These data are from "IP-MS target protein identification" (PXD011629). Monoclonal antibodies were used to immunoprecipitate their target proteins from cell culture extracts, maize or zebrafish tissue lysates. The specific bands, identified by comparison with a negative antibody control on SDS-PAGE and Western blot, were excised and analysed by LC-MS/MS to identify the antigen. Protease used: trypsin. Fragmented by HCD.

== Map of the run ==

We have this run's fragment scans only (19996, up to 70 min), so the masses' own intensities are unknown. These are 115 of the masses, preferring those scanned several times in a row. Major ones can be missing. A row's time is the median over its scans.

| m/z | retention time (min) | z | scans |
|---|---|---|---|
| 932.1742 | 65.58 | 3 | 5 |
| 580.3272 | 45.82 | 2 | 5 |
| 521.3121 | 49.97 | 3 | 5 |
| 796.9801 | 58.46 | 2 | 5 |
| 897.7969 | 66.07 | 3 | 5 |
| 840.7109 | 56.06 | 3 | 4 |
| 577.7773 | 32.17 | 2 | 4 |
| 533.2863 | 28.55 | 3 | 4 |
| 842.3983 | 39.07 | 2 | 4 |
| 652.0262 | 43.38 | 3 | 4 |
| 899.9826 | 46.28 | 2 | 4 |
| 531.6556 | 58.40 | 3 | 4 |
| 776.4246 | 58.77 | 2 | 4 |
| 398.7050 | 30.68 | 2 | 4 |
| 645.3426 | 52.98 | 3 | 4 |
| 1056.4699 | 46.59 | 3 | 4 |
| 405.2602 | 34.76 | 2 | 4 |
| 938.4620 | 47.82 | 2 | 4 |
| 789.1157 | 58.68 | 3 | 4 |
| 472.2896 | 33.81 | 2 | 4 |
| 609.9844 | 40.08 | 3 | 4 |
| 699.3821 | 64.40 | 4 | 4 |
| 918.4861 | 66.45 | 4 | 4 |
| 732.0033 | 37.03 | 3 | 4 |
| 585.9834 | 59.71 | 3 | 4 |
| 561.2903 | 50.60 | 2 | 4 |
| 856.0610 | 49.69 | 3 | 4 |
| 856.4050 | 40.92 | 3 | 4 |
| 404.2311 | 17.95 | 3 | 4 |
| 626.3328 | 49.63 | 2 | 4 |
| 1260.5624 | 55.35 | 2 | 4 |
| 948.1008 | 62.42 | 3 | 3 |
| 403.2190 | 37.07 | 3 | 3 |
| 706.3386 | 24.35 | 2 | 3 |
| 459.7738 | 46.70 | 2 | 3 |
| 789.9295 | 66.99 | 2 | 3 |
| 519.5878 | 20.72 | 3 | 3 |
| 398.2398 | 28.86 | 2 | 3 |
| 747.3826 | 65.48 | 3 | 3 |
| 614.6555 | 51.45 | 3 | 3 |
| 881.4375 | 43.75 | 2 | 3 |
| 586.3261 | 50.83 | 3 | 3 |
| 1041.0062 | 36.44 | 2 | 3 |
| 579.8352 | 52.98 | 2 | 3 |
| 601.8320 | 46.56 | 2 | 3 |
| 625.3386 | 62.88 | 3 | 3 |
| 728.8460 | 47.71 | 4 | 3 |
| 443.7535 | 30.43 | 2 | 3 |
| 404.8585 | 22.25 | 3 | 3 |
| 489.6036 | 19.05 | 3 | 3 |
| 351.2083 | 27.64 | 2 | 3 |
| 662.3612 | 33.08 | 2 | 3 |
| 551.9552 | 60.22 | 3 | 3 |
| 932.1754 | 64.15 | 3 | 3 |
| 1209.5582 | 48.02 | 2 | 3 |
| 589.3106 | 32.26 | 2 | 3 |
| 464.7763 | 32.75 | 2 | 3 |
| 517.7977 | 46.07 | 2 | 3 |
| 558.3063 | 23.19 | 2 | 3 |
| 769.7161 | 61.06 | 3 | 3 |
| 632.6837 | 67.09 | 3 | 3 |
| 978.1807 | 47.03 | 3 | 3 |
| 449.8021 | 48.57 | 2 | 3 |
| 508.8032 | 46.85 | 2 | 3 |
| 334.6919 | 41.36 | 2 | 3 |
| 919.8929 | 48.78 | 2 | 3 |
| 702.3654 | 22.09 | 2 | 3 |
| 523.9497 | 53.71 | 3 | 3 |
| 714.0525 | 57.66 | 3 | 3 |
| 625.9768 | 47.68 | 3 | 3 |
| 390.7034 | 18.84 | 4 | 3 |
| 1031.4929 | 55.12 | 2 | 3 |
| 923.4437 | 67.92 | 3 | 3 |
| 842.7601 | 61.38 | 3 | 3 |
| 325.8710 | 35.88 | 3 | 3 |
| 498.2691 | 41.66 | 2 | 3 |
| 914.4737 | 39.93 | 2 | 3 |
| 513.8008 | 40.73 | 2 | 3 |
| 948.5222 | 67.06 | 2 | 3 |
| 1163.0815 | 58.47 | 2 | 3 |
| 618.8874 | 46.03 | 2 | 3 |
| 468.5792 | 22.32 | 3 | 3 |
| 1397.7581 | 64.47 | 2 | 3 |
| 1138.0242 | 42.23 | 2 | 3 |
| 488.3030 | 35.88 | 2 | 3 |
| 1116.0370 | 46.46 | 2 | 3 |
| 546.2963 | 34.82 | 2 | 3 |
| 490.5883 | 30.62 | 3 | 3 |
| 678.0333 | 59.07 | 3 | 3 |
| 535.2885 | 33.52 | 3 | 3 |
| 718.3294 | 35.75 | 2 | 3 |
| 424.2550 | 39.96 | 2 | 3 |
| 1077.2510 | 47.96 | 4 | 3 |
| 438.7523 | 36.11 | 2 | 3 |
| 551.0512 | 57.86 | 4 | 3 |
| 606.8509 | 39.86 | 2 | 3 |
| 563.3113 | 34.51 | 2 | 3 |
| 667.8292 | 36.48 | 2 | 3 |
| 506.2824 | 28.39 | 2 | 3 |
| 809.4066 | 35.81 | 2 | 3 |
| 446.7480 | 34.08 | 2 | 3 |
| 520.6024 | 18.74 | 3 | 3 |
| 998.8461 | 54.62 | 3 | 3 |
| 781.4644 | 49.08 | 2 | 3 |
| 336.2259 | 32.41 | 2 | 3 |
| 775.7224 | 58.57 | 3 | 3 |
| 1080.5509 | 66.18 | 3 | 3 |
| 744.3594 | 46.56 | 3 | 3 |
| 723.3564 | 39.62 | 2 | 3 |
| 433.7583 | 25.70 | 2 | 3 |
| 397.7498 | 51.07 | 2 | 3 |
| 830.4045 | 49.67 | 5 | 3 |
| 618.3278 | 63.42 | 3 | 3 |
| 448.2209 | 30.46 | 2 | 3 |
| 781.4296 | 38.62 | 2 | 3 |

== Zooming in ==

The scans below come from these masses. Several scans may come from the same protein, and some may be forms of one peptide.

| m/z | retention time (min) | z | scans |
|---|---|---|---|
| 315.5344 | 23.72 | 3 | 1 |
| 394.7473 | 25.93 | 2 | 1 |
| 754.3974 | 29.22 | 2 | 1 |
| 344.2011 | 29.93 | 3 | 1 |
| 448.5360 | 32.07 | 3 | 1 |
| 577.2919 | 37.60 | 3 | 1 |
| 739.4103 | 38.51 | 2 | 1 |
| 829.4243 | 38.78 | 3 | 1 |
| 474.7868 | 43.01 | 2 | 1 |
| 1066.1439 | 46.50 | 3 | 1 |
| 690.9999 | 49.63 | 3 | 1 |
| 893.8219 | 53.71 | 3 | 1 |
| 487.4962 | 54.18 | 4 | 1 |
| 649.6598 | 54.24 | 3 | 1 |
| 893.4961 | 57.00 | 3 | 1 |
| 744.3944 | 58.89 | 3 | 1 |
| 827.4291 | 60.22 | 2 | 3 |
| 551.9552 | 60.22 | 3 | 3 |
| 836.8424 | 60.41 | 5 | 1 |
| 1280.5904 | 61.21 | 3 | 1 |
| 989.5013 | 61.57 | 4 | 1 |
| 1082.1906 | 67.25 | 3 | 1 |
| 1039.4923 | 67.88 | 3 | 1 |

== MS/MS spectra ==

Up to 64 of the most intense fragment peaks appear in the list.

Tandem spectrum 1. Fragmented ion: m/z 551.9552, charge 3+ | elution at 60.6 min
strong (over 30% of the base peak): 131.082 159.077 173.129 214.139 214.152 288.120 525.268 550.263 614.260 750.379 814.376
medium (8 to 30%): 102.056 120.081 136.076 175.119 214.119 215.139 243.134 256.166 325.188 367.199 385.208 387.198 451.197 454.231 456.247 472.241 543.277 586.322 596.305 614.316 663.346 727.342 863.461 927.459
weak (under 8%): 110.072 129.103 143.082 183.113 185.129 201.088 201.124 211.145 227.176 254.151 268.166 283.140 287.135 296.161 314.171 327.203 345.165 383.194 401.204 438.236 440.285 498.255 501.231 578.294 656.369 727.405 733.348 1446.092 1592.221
Candidates:
#1 SAELAAALLSIYM[Oxidation]ER, 99%
Protein: Extended synaptotagmin-1 (ESYT1, Q9BSJ8, Homo sapiens)
Annotated peaks: 102.056 imm. E | 131.082 a2 | 136.076 imm. Y | 143.082 internal-AA | 159.077 b2 | 173.129 internal-LS-CO | 175.119 y1 | 183.113 internal-LS-H2O | 185.129 internal-LA | 201.088 internal-AE | 201.124 internal-LS | 214.119 internal-AAA | 215.139 internal-EL-CO | 227.176 internal-LL | 243.134 internal-EL | 256.166 internal-LAA | 287.135 y2-NH3 | 288.120 b3 | 296.161 internal-AEL-H2O | 314.171 internal-AEL | 327.203 internal-LAAA | 383.194 b4-H2O | 385.208 internal-AELA | 387.198 y3-CH4SO | 401.204 b4 | 451.197 y3 | 454.231 b5-H2O | 472.241 b5 | 525.268 b6-H2O | 543.277 b6 | 550.263 y4-CH4SO | 586.322 a7 | 596.305 b7-H2O | 614.260 y4 | 614.316 b7 | 663.346 y5-CH4SO | 727.342 y5 | 727.405 b8 | 750.379 y6-CH4SO | 814.376 y6 | 863.461 y7-CH4SO | 927.459 y7

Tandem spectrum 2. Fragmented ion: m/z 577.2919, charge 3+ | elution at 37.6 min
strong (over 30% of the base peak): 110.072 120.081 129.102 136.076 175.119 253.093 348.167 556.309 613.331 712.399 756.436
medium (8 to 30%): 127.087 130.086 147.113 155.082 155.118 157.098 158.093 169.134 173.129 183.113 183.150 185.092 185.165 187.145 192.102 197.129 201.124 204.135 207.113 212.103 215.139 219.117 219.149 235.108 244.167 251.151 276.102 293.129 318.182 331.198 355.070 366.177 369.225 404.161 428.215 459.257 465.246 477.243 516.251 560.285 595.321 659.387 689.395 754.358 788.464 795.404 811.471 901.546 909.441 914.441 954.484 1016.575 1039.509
Candidates:
#1 AGM[Oxidation]QPGLTM[Oxidation]VVGPPGTGK, 99%
Protein: RNA helicase aquarius (AQR, O60306, Homo sapiens)
Annotated peaks: 129.102 y1-H2O | 130.086 y1-NH3 | 147.113 y1 | 204.135 y2 | 212.103 b3-CH4SO | 276.102 b3 | 404.161 b4 | 459.257 y5 | 516.251 internal-PGLTM[Oxidation] | 556.309 y6 | 595.321 y7-H2O | 613.331 y7 | 712.399 y8 | 754.358 b8-H2O | 811.471 y9

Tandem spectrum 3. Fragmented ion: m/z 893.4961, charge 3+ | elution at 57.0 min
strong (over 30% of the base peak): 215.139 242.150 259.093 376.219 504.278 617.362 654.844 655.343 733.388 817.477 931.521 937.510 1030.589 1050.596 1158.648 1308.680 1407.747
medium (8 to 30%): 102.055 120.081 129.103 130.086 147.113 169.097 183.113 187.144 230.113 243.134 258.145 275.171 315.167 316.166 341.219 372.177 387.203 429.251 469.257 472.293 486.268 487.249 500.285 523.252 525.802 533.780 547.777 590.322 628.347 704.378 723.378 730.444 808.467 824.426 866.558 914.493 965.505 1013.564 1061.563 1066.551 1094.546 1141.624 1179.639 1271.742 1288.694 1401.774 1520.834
Candidates:
#1 LTPRPTAAELEEVLQVNSLIQTQK, 99%
Protein: Extended synaptotagmin-1 (ESYT1, Q9BSJ8, Homo sapiens)
Annotated peaks: 102.055 imm. E | 129.103 y1-H2O | 130.086 y1-NH3 | 147.113 y1 | 187.144 a2 | 215.139 b2 | 230.113 internal-QT | 242.150 internal-LQ | 243.134 internal-EL | 258.145 y2-NH3 | 259.093 internal-EE | 275.171 y2 | 315.167 internal-NSL | 341.219 internal-VLQ | 372.177 internal-ELE | 376.219 y3 | 469.257 b9²⁺ | 486.268 y4-H2O | 487.249 y4-NH3 | 504.278 y4 | 525.802 b10²⁺ | 590.322 b11²⁺ | 617.362 y5 | 654.844 b12²⁺ | 655.343 b12²⁺ 13C | 704.378 b13²⁺ | 730.444 y6 | 808.467 b8 | 817.477 y7 | 914.493 y8-NH3 | 931.521 y8 | 937.510 b9 | 1013.564 y9-NH3 | 1030.589 y9 | 1050.596 b10 | 1141.624 y10-NH3 | 1158.648 y10 | 1179.639 b11 | 1271.742 y11 | 1308.680 b12 | 1407.747 b13 | 1520.834 b14

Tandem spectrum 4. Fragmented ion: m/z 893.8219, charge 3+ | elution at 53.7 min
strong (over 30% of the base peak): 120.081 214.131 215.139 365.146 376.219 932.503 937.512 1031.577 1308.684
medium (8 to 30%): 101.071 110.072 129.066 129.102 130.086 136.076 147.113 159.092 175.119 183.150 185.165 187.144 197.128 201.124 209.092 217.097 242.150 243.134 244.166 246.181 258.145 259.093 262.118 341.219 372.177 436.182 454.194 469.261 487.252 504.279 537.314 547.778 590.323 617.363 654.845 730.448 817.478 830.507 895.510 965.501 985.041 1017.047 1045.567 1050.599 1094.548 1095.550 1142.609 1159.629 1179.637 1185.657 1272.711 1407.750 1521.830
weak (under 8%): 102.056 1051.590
Against scan 3, the neutral mass is about 0.98 Da heavier. Shared peaks include that scan's b12²⁺, b13, y1, y3, y4, y5, y6 and y7. Moved by the same mass: that scan's y8 to 932.503, y9 to 1031.577, y10 to 1159.629, y11 to 1272.711.
Candidates:
#1 LTPRPTAAELEEVLQVN[Deamidated]SLIQTQK, 99%
Protein: Extended synaptotagmin-1 (ESYT1, Q9BSJ8, Homo sapiens)
Annotated peaks: 101.071 imm. Q | 102.056 imm. E | 129.102 y1-H2O | 130.086 y1-NH3 | 147.113 y1 | 187.144 a2 | 197.128 b2-H2O | 201.124 internal-SL | 215.139 b2 | 242.150 internal-LQ | 243.134 internal-EL | 258.145 y2-NH3 | 259.093 internal-EE | 341.219 internal-VLQ | 372.177 internal-ELE | 376.219 y3 | 469.261 b9²⁺ | 487.252 y4-NH3 | 504.279 y4 | 590.323 b11²⁺ | 617.363 y5 | 654.845 b12²⁺ | 730.448 y6 | 817.478 y7 | 932.503 y8 | 937.512 b9 | 1031.577 y9 | 1050.599 b10 | 1142.609 y10-NH3 | 1159.629 y10 | 1179.637 b11 | 1272.711 y11 | 1308.684 b12 | 1407.750 b13

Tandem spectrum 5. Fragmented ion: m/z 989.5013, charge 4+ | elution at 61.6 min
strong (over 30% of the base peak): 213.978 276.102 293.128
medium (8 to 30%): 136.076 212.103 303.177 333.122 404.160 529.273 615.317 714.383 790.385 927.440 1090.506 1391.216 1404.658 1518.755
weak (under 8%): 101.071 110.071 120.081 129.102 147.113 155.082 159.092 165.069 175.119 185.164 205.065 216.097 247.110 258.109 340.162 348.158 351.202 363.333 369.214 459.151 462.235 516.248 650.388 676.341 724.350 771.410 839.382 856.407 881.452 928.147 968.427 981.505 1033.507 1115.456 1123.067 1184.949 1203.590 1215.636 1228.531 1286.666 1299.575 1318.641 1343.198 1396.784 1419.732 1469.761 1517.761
Candidates:
#1 AGM[Oxidation]QPGLTM[Oxidation]VVGPPGTGKTDVAVQIISNIYHNFPEQR, 45%
#2 AGM[Oxidation]QPGLTM[Oxidation]VVGPPGTGKTDVAVQIISNLYHNFPEQR, 45%
These differ only by I and L, which have the same mass.
Protein: RNA helicase aquarius (AQR, O60306, Homo sapiens)
Annotated peaks, assuming the first: 101.071 a2 | 110.071 imm. H | 120.081 imm. F | 136.076 imm. Y | 175.119 y1 | 212.103 b3-CH4SO | 216.097 internal-GTG | 276.102 b3 | 303.177 y2 | 333.122 internal-GM[Oxidation]Q | 340.162 b4-CH4SO | 348.158 internal-TM[Oxidation]V | 351.202 internal-VGPP | 369.214 internal-PGLT | 404.160 b4 | 516.248 internal-PGLTM[Oxidation] | 529.273 y4 | 615.317 internal-PGLTM[Oxidation]V | 676.341 y5 | 790.385 y6 | 927.440 y7 | 1090.506 y8 | 1203.590 y9 | 1391.216 y25²⁺ | 1404.658 y11 | 1419.732 y26²⁺ | 1517.761 y12

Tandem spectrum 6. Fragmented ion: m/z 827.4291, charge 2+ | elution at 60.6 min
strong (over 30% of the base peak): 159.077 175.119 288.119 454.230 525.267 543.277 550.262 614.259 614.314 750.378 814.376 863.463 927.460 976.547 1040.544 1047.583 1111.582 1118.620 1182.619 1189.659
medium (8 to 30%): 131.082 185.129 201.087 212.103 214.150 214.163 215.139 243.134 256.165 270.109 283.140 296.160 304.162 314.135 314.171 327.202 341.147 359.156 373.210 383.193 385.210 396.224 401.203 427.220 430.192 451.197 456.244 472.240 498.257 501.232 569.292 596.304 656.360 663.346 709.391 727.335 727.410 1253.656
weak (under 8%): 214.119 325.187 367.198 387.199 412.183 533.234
The same neutral mass as scan 1, at another charge and at about the same time. Recurring here: that scan's b5, b6, b7, y1, y3, y4, y6 and y7.
Candidates:
#1 SAELAAALLSIYM[Oxidation]ER, 99%
Protein: Extended synaptotagmin-1 (ESYT1, Q9BSJ8, Homo sapiens)
Annotated peaks: 131.082 a2 | 159.077 b2 | 175.119 y1 | 185.129 internal-LA | 201.087 internal-AE | 214.119 internal-AAA | 215.139 internal-EL-CO | 243.134 internal-EL | 256.165 internal-LAA | 270.109 b3-H2O | 288.119 b3 | 296.160 internal-AEL-H2O | 304.162 y2 | 314.171 internal-AEL | 327.202 internal-LAAA | 373.210 a4 | 383.193 b4-H2O | 385.210 internal-AELA | 387.199 y3-CH4SO | 401.203 b4 | 451.197 y3 | 454.230 b5-H2O | 472.240 b5 | 525.267 b6-H2O | 543.277 b6 | 550.262 y4-CH4SO | 596.304 b7-H2O | 614.259 y4 | 614.314 b7 | 663.346 y5-CH4SO | 709.391 b8-H2O | 750.378 y6-CH4SO | 814.376 y6 | 863.463 y7-CH4SO | 927.460 y7 | 976.547 y8-CH4SO | 1040.544 y8 | 1047.583 y9-CH4SO | 1111.582 y9 | 1118.620 y10-CH4SO | 1182.619 y10 | 1189.659 y11-CH4SO | 1253.656 y11

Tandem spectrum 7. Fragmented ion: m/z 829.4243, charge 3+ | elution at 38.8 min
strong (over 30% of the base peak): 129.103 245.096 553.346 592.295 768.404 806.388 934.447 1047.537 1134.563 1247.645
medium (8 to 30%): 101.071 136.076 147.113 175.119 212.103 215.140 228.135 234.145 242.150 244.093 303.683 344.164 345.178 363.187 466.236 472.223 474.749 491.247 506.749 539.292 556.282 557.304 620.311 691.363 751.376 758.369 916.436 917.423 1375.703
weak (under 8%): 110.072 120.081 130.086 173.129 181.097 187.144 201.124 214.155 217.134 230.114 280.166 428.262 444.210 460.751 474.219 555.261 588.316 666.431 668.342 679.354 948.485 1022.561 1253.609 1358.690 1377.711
Candidates:
#1 KGNKEPNPM[Oxidation]VQLSIQDVTQESK, 99%
Protein: Extended synaptotagmin-1 (ESYT1, Q9BSJ8, Homo sapiens)
Annotated peaks: 101.071 imm. Q | 129.103 y1-H2O | 130.086 y1-NH3 | 147.113 y1 | 173.129 internal-LS-CO | 201.124 internal-LS | 212.103 internal-PN | 214.155 internal-QL-CO | 228.135 internal-VQ | 230.114 internal-TQ | 234.145 y2 | 242.150 internal-QL | 244.093 internal-QD | 245.096 internal-PM[Oxidation] | 344.164 internal-PM[Oxidation]V | 345.178 y3-H2O | 363.187 y3 | 428.262 b4 | 444.210 internal-SIQD | 472.223 internal-PM[Oxidation]VQ | 474.219 y4-NH3 | 491.247 y4 | 506.749 b9²⁺ | 539.292 b5-H2O | 555.261 internal-PNPM[Oxidation]V | 556.282 b10²⁺ | 557.304 b5 | 592.295 y5 | 620.311 b11²⁺ | 668.342 b12-NH3²⁺ | 679.354 y12-H2O²⁺ | 691.363 y6 | 751.376 b7-NH3 | 768.404 b7 | 806.388 y7 | 916.436 y8-H2O | 917.423 y8-NH3 | 934.447 y8 | 948.485 b9-CH4SO | 1047.537 y9 | 1134.563 y10 | 1247.645 y11 | 1358.690 y12-NH3 | 1375.703 y12

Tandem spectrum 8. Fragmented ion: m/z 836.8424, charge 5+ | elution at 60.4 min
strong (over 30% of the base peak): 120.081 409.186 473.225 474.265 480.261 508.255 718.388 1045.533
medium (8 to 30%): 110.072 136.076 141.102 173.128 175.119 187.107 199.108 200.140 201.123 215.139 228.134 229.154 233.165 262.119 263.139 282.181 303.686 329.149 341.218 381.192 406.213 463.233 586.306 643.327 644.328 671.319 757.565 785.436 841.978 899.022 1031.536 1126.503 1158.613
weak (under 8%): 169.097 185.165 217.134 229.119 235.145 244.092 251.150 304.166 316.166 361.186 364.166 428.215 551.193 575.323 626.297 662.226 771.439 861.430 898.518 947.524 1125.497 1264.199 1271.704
Candidates:
#1 VSLFQNC[Carbamidomethyl]FELTPAFSQLTARPLHLHIIPTEPFPTTR via the M+1 peak, 85%
#2 another sequence or form, 15%
Protein: RNA helicase aquarius (AQR, O60306, Homo sapiens)
Annotated peaks: 110.072 imm. H | 120.081 imm. F | 169.097 b2-H2O | 175.119 y1 | 187.107 b2 | 282.181 b3-H2O | 316.166 internal-PAF | 474.265 y4 | 551.193 internal-NC[Carbamidomethyl]FE | 575.323 b5 | 718.388 y6 | 947.524 y25³⁺ | 1045.533 y9 | 1125.497 b9 | 1126.503 b9 13C | 1158.613 y10 | 1271.704 y11

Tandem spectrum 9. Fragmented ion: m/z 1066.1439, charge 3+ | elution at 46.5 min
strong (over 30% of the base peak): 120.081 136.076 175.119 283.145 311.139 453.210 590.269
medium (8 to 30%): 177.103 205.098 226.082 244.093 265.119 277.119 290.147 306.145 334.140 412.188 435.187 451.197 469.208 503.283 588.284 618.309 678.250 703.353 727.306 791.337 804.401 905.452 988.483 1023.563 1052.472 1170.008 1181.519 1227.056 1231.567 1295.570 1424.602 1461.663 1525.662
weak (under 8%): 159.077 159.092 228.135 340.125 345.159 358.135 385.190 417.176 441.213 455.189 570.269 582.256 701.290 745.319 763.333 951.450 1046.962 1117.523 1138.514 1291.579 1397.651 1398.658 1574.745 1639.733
Candidates:
#1 FYTGFEINDQTGNALTENEM[Oxidation]TTIHYDR, 99%
Protein: RNA helicase aquarius (AQR, O60306, Homo sapiens)
Annotated peaks: 120.081 imm. F | 136.076 imm. Y | 159.077 internal-TG | 175.119 y1 | 177.103 internal-GF-CO | 205.098 internal-GF | 228.135 internal-IN | 244.093 internal-DQ | 265.119 internal-YT | 277.119 internal-FE | 283.145 a2 | 290.147 y2 | 306.145 internal-TGF | 311.139 b2 | 334.140 internal-GFE | 358.135 internal-NDQ | 412.188 b3 | 435.187 internal-TGFE | 441.213 a4 | 451.197 b4-H2O | 453.210 y3 | 469.208 b4 | 582.256 y9-H2O²⁺ | 590.269 y4 | 703.353 y5 | 727.306 b6-H2O | 745.319 b6 | 763.333 y12²⁺ | 804.401 y6 | 905.452 y7 | 988.483 y8-CH4SO | 1046.962 y18-NH3²⁺ | 1117.523 y9-CH4SO | 1170.008 y20²⁺ | 1181.519 y9 | 1231.567 y10-CH4SO | 1295.570 y10 | 1424.602 y11 | 1461.663 y12-CH4SO | 1525.662 y12 | 1574.745 y13-CH4SO

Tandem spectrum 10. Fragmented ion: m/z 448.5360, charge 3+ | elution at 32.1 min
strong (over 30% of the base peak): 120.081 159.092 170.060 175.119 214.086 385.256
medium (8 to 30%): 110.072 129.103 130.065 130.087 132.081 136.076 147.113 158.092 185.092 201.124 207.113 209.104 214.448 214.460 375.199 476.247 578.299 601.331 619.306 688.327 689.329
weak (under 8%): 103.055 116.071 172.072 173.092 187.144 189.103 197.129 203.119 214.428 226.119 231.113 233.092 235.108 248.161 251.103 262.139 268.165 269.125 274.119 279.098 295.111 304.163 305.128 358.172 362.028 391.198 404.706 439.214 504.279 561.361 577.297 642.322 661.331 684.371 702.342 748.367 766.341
Candidates:
#1 WYDLM[Oxidation]DNKDK, 90%
Protein: Extended synaptotagmin-1 (ESYT1, Q9BSJ8, Homo sapiens)
Annotated peaks: 129.103 y1-H2O | 130.087 y1-NH3 | 136.076 imm. Y | 147.113 y1 | 159.092 imm. W | 262.139 y2 | 504.279 y4 | 619.306 y5 | 702.342 y6-CH4SO | 766.341 y6

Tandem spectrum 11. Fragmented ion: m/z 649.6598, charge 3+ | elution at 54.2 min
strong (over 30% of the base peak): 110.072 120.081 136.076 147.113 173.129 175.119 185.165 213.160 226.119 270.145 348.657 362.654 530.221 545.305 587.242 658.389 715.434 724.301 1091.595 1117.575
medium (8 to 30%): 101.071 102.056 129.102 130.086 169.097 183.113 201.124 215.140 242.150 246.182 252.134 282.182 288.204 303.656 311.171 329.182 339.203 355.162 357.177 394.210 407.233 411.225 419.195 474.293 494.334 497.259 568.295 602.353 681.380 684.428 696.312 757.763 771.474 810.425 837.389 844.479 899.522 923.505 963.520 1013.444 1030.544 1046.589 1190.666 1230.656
Candidates:
#1 REEDGHLFSQLLDM[Oxidation]LK, 90%
Protein: RNA helicase aquarius (AQR, O60306, Homo sapiens)
Annotated peaks: 101.071 imm. Q | 102.056 imm. E | 110.072 imm. H | 120.081 imm. F | 129.102 y1-H2O | 130.086 y1-NH3 | 147.113 y1 | 311.171 internal-SQL-H2O | 329.182 internal-SQL | 362.654 b6²⁺ | 407.233 y3 | 419.195 b7²⁺ | 530.221 b4 | 587.242 b5 | 684.428 y6-CH4SO | 696.312 a6 | 724.301 b6 | 837.389 b7 | 899.522 y8-CH4SO | 963.520 y8 | 1046.589 y9-CH4SO
Likely also present: LVLPAPQISDAELQEVVK, 3+, precursor 650.37. Ions: 213.160 b2 | 246.182 y2 | 474.293 y4 | 494.334 b5 | 602.353 y5 | 715.434 y6 | 844.479 y7 | 1030.544 y9 | 1117.575 y10 | 1230.656 y11

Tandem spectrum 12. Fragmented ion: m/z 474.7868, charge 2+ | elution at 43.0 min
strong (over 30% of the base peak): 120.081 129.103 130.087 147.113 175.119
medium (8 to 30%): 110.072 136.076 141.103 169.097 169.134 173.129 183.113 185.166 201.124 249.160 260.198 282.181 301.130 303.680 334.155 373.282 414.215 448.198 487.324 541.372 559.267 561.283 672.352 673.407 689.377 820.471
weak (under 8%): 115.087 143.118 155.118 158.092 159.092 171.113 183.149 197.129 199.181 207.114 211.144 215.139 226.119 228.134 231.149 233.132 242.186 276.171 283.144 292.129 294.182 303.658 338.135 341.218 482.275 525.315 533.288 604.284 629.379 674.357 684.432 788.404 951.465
Candidates:
#1 KFWNLIK, 99%
Protein: RNA helicase aquarius (AQR, O60306, Homo sapiens)
Annotated peaks: 120.081 imm. F | 129.103 y1-H2O | 130.087 y1-NH3 | 147.113 y1 | 159.092 imm. W | 242.186 y2-H2O | 260.198 y2 | 276.171 b2 | 341.218 internal-NLI | 373.282 y3 | 414.215 internal-WNL | 448.198 internal-FWN | 487.324 y4 | 559.267 b4-NH3 | 561.283 internal-FWNL | 672.352 b5-NH3 | 673.407 y5 | 689.377 b5 | 820.471 y6

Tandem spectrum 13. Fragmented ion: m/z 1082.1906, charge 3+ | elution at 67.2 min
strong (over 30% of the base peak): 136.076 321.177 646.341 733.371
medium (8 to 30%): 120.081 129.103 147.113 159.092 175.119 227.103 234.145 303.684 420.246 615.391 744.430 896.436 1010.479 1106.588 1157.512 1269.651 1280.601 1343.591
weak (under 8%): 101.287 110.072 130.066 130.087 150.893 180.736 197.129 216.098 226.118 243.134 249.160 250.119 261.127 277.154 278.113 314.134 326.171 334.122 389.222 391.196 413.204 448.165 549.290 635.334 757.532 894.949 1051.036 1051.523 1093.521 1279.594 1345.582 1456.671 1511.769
Candidates:
#1 KIM[Oxidation]LLEFSQYLENYLWM[Oxidation]NYSPEVSSK, 99%
Protein: RNA helicase aquarius (AQR, O60306, Homo sapiens)
Annotated peaks: 120.081 imm. F | 129.103 y1-H2O | 130.087 y1-NH3 | 136.076 imm. Y | 147.113 y1 | 159.092 imm. W | 216.098 internal-SQ | 227.103 internal-PE | 234.145 y2 | 243.134 internal-LE | 249.160 internal-YL-CO | 250.119 internal-NY-CO | 261.127 internal-IM[Oxidation] | 277.154 internal-YL | 278.113 internal-NY | 314.134 internal-SPE | 321.177 y3 | 326.171 internal-PEV | 334.122 internal-WM[Oxidation] | 389.222 b3 | 391.196 internal-NYL | 413.204 internal-SPEV | 420.246 y4 | 448.165 internal-WM[Oxidation]N | 549.290 y5 | 615.391 b5 | 635.334 b10²⁺ | 646.341 y6 | 733.371 y7 | 744.430 b6 | 894.949 b14²⁺ | 896.436 y8 | 1010.479 y9 | 1093.521 y10-CH4SO | 1106.588 b9 | 1157.512 y10 | 1269.651 b10 | 1279.594 y11-CH4SO | 1343.591 y11 | 1456.671 y12 | 1511.769 b12

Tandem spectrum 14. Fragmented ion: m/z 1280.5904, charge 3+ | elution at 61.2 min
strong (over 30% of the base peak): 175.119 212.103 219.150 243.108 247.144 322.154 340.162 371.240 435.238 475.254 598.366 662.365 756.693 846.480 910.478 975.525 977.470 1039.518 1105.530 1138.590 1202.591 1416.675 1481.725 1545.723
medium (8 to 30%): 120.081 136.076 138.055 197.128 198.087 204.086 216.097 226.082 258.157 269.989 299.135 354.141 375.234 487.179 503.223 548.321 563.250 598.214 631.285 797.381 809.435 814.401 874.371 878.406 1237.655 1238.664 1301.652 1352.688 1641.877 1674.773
Candidates:
#1 VFLDPNQYQQDM[Oxidation]TNTIQNGAEDVYETFNIIM[Oxidation]R, 99%
Protein: RNA helicase aquarius (AQR, O60306, Homo sapiens)
Annotated peaks: 120.081 imm. F | 136.076 imm. Y | 175.119 y1 | 198.087 internal-TN-H2O | 212.103 internal-PN | 216.097 internal-TN | 219.150 a2 | 243.108 internal-NQ | 247.144 b2 | 258.157 y2-CH4SO | 322.154 y2 | 340.162 internal-PNQ | 371.240 y3-CH4SO | 435.238 y3 | 475.254 b4 | 503.223 internal-PNQY | 548.321 y4 | 598.366 y5-CH4SO | 631.285 internal-PNQYQ | 662.365 y5 | 797.381 b7-NH3 | 809.435 y6 | 814.401 b7 | 846.480 y7-CH4SO | 910.478 y7 | 975.525 y8-CH4SO | 977.470 b8 | 1039.518 y8 | 1105.530 b9 | 1138.590 y9-CH4SO | 1202.591 y9 | 1237.655 y10-CH4SO | 1238.664 y10-CH4SO 13C | 1301.652 y10 | 1352.688 y11-CH4SO | 1416.675 y11 | 1481.725 y12-CH4SO | 1545.723 y12

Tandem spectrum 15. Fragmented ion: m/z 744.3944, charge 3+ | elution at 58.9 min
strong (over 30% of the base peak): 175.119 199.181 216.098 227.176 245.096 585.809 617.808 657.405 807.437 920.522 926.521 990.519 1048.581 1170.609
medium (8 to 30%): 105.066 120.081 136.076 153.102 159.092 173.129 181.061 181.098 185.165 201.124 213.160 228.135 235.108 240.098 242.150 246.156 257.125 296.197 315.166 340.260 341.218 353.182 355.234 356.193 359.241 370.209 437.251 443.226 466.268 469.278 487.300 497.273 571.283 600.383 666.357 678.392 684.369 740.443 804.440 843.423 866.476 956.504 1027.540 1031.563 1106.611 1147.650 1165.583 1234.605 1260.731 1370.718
Candidates:
#1 SQVQQLISLPM[Oxidation]WM[Oxidation]GLQLAR, 99%
Protein: RNA helicase aquarius (AQR, O60306, Homo sapiens)
Annotated peaks: 159.092 imm. W | 175.119 y1 | 216.098 b2 | 246.156 y2 | 315.166 b3 | 355.234 internal-QLI | 356.193 internal-QVQ | 359.241 y3 | 370.209 internal-QQL | 443.226 b4 | 469.278 internal-VQQL | 487.300 y4 | 571.283 b5 | 585.809 y10-CH4SO²⁺ | 600.383 y5 | 617.808 y10²⁺ | 657.405 y6 | 666.357 b6-H2O | 684.369 b6 | 740.443 y7-CH4SO | 804.440 y7 | 866.476 b8-H2O | 926.521 y8-CH4SO | 990.519 y8 | 1170.609 y10-CH4SO | 1234.605 y10 | 1370.718 y12-CH4SO

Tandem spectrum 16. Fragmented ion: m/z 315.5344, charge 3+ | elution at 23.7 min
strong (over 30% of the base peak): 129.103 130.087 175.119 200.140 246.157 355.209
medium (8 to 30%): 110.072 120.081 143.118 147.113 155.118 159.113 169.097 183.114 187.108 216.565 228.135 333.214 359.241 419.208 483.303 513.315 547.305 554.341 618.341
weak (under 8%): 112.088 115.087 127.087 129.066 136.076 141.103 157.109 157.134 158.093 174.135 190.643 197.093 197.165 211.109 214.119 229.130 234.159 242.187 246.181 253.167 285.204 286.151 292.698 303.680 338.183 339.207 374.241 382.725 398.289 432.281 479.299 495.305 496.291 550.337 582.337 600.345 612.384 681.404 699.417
Candidates:
#1 RKLDVSVK, 99%
Protein: Extended synaptotagmin-1 (ESYT1, Q9BSJ8, Homo sapiens)
Annotated peaks: 112.088 imm. R-NH3 | 129.103 y1-H2O | 130.087 y1-NH3 | 147.113 y1 | 190.643 b3-H2O²⁺ | 246.181 y2 | 285.204 b2 | 333.214 y3 | 398.289 b3 | 432.281 y4 | 495.305 b4-H2O | 496.291 b4-NH3 | 513.315 b4 | 547.305 y5 | 612.384 b5 | 681.404 b6-H2O | 699.417 b6

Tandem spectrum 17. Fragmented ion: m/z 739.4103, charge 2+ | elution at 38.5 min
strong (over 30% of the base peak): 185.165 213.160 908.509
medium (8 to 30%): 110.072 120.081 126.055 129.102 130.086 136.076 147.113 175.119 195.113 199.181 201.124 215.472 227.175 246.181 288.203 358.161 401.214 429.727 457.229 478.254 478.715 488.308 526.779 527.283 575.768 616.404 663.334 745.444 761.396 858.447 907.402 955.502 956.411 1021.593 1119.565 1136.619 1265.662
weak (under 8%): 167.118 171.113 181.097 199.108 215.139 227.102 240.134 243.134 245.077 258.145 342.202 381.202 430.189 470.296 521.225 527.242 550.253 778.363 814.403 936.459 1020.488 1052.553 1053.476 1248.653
Candidates:
#1 VIEDIYEKEIVK, 99%
Protein: RNA helicase aquarius (AQR, O60306, Homo sapiens)
Annotated peaks: 129.102 y1-H2O | 130.086 y1-NH3 | 136.076 imm. Y | 147.113 y1 | 185.165 a2 | 213.160 b2 | 215.139 internal-IE-CO | 240.134 internal-EK-H2O | 243.134 internal-IE | 245.077 internal-ED | 246.181 y2 | 258.145 internal-EK | 342.202 b3 | 358.161 internal-IED | 457.229 b4 | 470.296 y4-H2O | 488.308 y4 | 521.225 internal-EDIY | 550.253 internal-YEKE | 616.404 y5 | 745.444 y6 | 908.509 y7 | 1021.593 y8 | 1119.565 b9 | 1136.619 y9 | 1265.662 y10

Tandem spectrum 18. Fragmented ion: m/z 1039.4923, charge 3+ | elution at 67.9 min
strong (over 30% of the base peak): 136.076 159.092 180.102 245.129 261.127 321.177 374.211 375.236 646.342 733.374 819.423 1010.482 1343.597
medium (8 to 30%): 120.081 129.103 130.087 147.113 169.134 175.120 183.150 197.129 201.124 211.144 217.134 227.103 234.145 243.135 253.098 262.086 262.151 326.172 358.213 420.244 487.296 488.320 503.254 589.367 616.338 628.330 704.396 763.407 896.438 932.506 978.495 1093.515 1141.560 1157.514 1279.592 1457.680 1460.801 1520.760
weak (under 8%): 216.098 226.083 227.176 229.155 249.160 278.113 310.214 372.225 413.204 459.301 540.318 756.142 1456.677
Relative to scan 13, this peptide measures about 128.09 Da lighter. Recurring here: scan 13's y4, y6, y7, y8, y9, y10, y11 and y12. Shifted by that mass: that scan's b3 to 261.127 (b2 here), b5 to 487.296 (b4 here), b6 to 616.338 (b5 here), b9 to 978.495 (b8 here), b10 to 1141.560 (b9 here).
Candidates:
#1 IM[Oxidation]LLEFSQYLENYLWM[Oxidation]NYSPEVSSK, 99%
Protein: RNA helicase aquarius (AQR, O60306, Homo sapiens)
Annotated peaks: 120.081 imm. F | 129.103 y1-H2O | 130.087 y1-NH3 | 136.076 imm. Y | 147.113 y1 | 159.092 imm. W | 197.129 b2-CH4SO | 216.098 internal-SQ | 227.103 internal-PE | 227.176 internal-LL | 234.145 y2 | 243.135 internal-LE | 261.127 b2 | 262.086 internal-M[Oxidation]N | 278.113 internal-NY | 310.214 b3-CH4SO | 321.177 y3 | 326.172 internal-PEV | 374.211 b3 | 413.204 internal-SPEV | 420.244 y4 | 459.301 a4 | 487.296 b4 | 503.254 internal-M[Oxidation]LLE | 616.338 b5 | 628.330 y6-H2O | 646.342 y6 | 733.374 y7 | 763.407 b6 | 896.438 y8 | 978.495 b8 | 1010.482 y9 | 1093.515 y10-CH4SO | 1141.560 b9 | 1157.514 y10 | 1279.592 y11-CH4SO | 1343.597 y11 | 1456.677 y12

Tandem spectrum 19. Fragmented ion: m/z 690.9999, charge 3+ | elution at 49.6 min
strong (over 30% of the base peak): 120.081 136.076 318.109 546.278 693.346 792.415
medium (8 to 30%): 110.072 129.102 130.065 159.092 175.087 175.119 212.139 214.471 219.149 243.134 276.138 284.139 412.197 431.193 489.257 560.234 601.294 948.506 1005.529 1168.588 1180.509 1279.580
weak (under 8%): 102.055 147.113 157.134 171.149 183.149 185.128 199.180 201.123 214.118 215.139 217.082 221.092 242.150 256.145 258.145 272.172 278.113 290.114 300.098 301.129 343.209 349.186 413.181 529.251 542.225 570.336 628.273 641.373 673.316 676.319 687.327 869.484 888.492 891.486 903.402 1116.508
Candidates:
#1 M[Oxidation]KPWQSEYGGVVFGGWAR, 99%
Protein: RNA helicase aquarius (AQR, O60306, Homo sapiens)
Annotated peaks: 102.055 imm. E | 120.081 imm. F | 136.076 imm. Y | 159.092 imm. W | 175.119 y1 | 212.139 b2-CH4SO | 214.118 internal-GGV | 217.082 internal-SE | 221.092 internal-YG | 256.145 internal-PW-CO | 276.138 b2 | 278.113 internal-YGG | 284.139 internal-PW | 301.129 internal-GGW | 412.197 internal-PWQ | 489.257 y4 | 529.251 y5-NH3 | 546.278 y5 | 628.273 internal-PWQSE | 676.319 y6-NH3 | 687.327 b5 | 693.346 y6 | 792.415 y7 | 891.486 y8 | 903.402 b7 | 948.506 y9 | 1005.529 y10 | 1116.508 b10-CH4SO | 1168.588 y11 | 1180.509 b10 | 1279.580 b11
Likely also present: VKEQLEAAKPEPVIEEVDLANLAPR, 4+, precursor 690.38. Ions: 272.172 y2 | 343.209 y3 | 570.336 y5 | 641.373 y6 | 869.484 y8

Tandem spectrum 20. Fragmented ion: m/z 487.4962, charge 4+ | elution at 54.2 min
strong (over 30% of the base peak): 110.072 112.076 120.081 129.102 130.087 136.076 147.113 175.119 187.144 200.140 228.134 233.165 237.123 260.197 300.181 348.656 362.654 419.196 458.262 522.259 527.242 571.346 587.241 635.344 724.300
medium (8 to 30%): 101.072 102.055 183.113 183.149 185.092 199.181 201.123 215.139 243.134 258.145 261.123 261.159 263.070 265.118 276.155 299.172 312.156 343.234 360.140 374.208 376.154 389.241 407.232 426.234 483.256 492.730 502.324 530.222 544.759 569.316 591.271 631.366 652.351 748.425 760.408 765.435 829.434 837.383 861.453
The same neutral mass as scan 11, in a different charge state and at about the same time. Recurring here: that scan's b4, b5, b6, b6²⁺, b7, b7²⁺, y1 and y3.
Candidates:
#1 REEDGHLFSQLLDM[Oxidation]LK, 99%
Protein: RNA helicase aquarius (AQR, O60306, Homo sapiens)
Annotated peaks: 101.072 imm. Q | 102.055 imm. E | 110.072 imm. H | 120.081 imm. F | 129.102 y1-H2O | 130.087 y1-NH3 | 147.113 y1 | 260.197 y2 | 343.234 y3-CH4SO | 362.654 b6²⁺ | 376.154 internal-LDM[Oxidation] | 407.232 y3 | 419.196 b7²⁺ | 458.262 y4-CH4SO | 492.730 b8²⁺ | 522.259 y4 | 527.242 b9-H2O²⁺ | 530.222 b4 | 571.346 y5-CH4SO | 587.241 b5 | 591.271 b10-H2O²⁺ | 635.344 y5 | 724.300 b6 | 748.425 y6 | 837.383 b7

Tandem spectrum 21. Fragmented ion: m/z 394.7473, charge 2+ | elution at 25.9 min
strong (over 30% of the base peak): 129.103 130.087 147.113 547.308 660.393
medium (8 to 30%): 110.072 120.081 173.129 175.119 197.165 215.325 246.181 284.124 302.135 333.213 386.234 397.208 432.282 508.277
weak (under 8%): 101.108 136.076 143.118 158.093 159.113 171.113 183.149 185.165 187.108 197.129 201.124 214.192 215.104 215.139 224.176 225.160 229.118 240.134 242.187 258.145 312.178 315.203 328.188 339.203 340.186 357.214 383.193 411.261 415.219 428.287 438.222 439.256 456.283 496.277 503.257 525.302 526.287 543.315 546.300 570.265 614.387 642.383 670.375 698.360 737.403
Compared with scan 16, this peptide measures about 156.10 Da lighter. Shared peaks include scan 16's y1, y2, y3, y4 and y5. Shifted by that mass: scan 16's b3 to 242.187 (b2 here), b4 to 357.214 (b3 here), b5 to 456.283 (b4 here), b6 to 543.315 (b5 here).
Candidates:
#1 KLDVSVK, 99%
Protein: Extended synaptotagmin-1 (ESYT1, Q9BSJ8, Homo sapiens)
Annotated peaks: 101.108 a1 | 129.103 y1-H2O | 130.087 y1-NH3 | 147.113 y1 | 159.113 internal-VS-CO | 187.108 internal-VS | 201.124 internal-LD-CO | 214.192 a2 | 215.104 internal-DV | 224.176 b2-H2O | 225.160 b2-NH3 | 229.118 internal-LD | 242.187 b2 | 246.181 y2 | 284.124 internal-DVS-H2O | 302.135 internal-DVS | 315.203 y3-H2O | 328.188 internal-LDV | 333.213 y3 | 339.203 b3-H2O | 340.186 b3-NH3 | 357.214 b3 | 386.234 prec-NH3²⁺ | 415.219 internal-LDVS | 428.287 a4 | 432.282 y4 | 439.256 b4-NH3 | 456.283 b4 | 525.302 b5-H2O | 526.287 b5-NH3 | 543.315 b5 | 547.308 y5 | 614.387 a6 | 642.383 b6 | 660.393 y6

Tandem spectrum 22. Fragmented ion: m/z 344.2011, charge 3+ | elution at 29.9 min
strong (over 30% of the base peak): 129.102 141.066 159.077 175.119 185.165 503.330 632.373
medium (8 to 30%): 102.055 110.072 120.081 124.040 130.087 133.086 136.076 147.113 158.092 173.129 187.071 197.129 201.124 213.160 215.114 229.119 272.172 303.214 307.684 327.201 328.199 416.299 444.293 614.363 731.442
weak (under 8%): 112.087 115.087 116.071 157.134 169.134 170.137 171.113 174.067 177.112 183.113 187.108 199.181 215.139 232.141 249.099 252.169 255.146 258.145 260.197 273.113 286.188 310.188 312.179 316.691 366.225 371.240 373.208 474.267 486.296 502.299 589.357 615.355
Candidates:
#1 GELVESLKR, 99%
Protein: Lipid droplet-regulating VLDL assembly factor AUP1 (AUP1, Q9Y679, Homo sapiens)
Annotated peaks: 102.055 imm. E | 112.087 imm. R-NH3 | 158.092 y1-NH3 | 159.077 a2 | 173.129 internal-SL-CO | 175.119 y1 | 183.113 internal-SL-H2O | 185.165 internal-LV-CO | 187.071 b2 | 201.124 internal-SL | 213.160 internal-LV | 229.119 internal-VE | 252.169 y4²⁺ | 286.188 y2-NH3 | 303.214 y2 | 307.684 y5-H2O²⁺ | 316.691 y5²⁺ | 366.225 y6²⁺ | 416.299 y3 | 503.330 y4 | 614.363 y5-H2O | 632.373 y5 | 731.442 y6

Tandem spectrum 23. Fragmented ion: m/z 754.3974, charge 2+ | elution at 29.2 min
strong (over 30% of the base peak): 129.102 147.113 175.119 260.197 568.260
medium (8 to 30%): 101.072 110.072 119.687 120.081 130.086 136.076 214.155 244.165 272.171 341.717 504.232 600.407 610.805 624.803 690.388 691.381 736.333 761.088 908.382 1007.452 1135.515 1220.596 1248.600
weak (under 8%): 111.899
Candidates:
#1 N[Deamidated]GERPSHEVQIIK, 75%
#2 another sequence or form, 25%
Protein: RNA helicase aquarius (AQR, O60306, Homo sapiens), if the peptide is right
Annotated peaks: 101.072 imm. Q | 110.072 imm. H | 129.102 y1-H2O | 130.086 y1-NH3 | 147.113 y1 | 260.197 y2 | 504.232 b9²⁺ | 568.260 b10²⁺ | 600.407 y5 | 624.803 b11²⁺ | 908.382 b8 | 1007.452 b9 | 1135.515 b10 | 1220.596 a11 | 1248.600 b11

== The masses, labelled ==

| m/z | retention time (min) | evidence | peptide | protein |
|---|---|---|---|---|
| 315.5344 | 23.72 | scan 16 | RKLDVSVK | ESYT1 |
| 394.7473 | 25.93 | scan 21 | KLDVSVK | ESYT1 |
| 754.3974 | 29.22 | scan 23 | N[Deamidated]GERPSHEVQIIK (uncertain) | AQR, if the peptide is right |
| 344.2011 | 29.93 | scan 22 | GELVESLKR | AUP1 |
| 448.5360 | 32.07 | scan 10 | WYDLM[Oxidation]DNKDK | ESYT1 |
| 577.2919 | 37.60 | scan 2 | AGM[Oxidation]QPGLTM[Oxidation]VVGPPGTGK | AQR |
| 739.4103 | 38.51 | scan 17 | VIEDIYEKEIVK | AQR |
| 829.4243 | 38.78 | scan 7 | KGNKEPNPM[Oxidation]VQLSIQDVTQESK | ESYT1 |
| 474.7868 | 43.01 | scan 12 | KFWNLIK | AQR |
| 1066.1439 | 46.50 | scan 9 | FYTGFEINDQTGNALTENEM[Oxidation]TTIHYDR | AQR |
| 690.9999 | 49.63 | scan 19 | M[Oxidation]KPWQSEYGGVVFGGWAR | AQR |
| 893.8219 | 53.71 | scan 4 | LTPRPTAAELEEVLQVN[Deamidated]SLIQTQK | ESYT1 |
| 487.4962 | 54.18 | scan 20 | REEDGHLFSQLLDM[Oxidation]LK | AQR |
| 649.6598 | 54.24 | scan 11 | REEDGHLFSQLLDM[Oxidation]LK | AQR |
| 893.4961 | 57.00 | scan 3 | LTPRPTAAELEEVLQVNSLIQTQK | ESYT1 |
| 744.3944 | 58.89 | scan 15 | SQVQQLISLPM[Oxidation]WM[Oxidation]GLQLAR | AQR |
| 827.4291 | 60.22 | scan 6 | SAELAAALLSIYM[Oxidation]ER | ESYT1 |
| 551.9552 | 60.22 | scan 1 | SAELAAALLSIYM[Oxidation]ER | ESYT1 |
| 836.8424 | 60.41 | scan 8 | VSLFQNC[Carbamidomethyl]FELTPAFSQLTARPLHLHIIPTEPFPTTR via the M+1 peak | AQR |
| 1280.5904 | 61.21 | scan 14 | VFLDPNQYQQDM[Oxidation]TNTIQNGAEDVYETFNIIM[Oxidation]R | AQR |
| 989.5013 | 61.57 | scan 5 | AGM[Oxidation]QPGLTM[Oxidation]VVGPPGTGKTDVAVQIISNIYHNFPEQR (I or L uncertain) | AQR |
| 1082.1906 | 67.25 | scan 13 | KIM[Oxidation]LLEFSQYLENYLWM[Oxidation]NYSPEVSSK | AQR |
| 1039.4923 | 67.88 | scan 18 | IM[Oxidation]LLEFSQYLENYLWM[Oxidation]NYSPEVSSK | AQR |

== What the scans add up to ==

- Scans 1, 3, 4, 6, 7, 10, 16 and 21: 6 peptides of Extended synaptotagmin-1 (ESYT1, Q9BSJ8, Homo sapiens). These scans cover residues 494-515, 768-806, 1053-1060 and 1092-1101 of its 1104 residues.
- Scans 2, 5, 8, 9, 11, 12, 13, 14, 15, 17, 18, 19 and 20: 12 peptides of RNA helicase aquarius (AQR, O60306, Homo sapiens). These scans cover residues 45-56, 63-88, 164-182, 195-201, 291-333, 492-509, 627-658, 812-848 and 1307-1342 of its 1485 residues. Scan 23 may belong here too.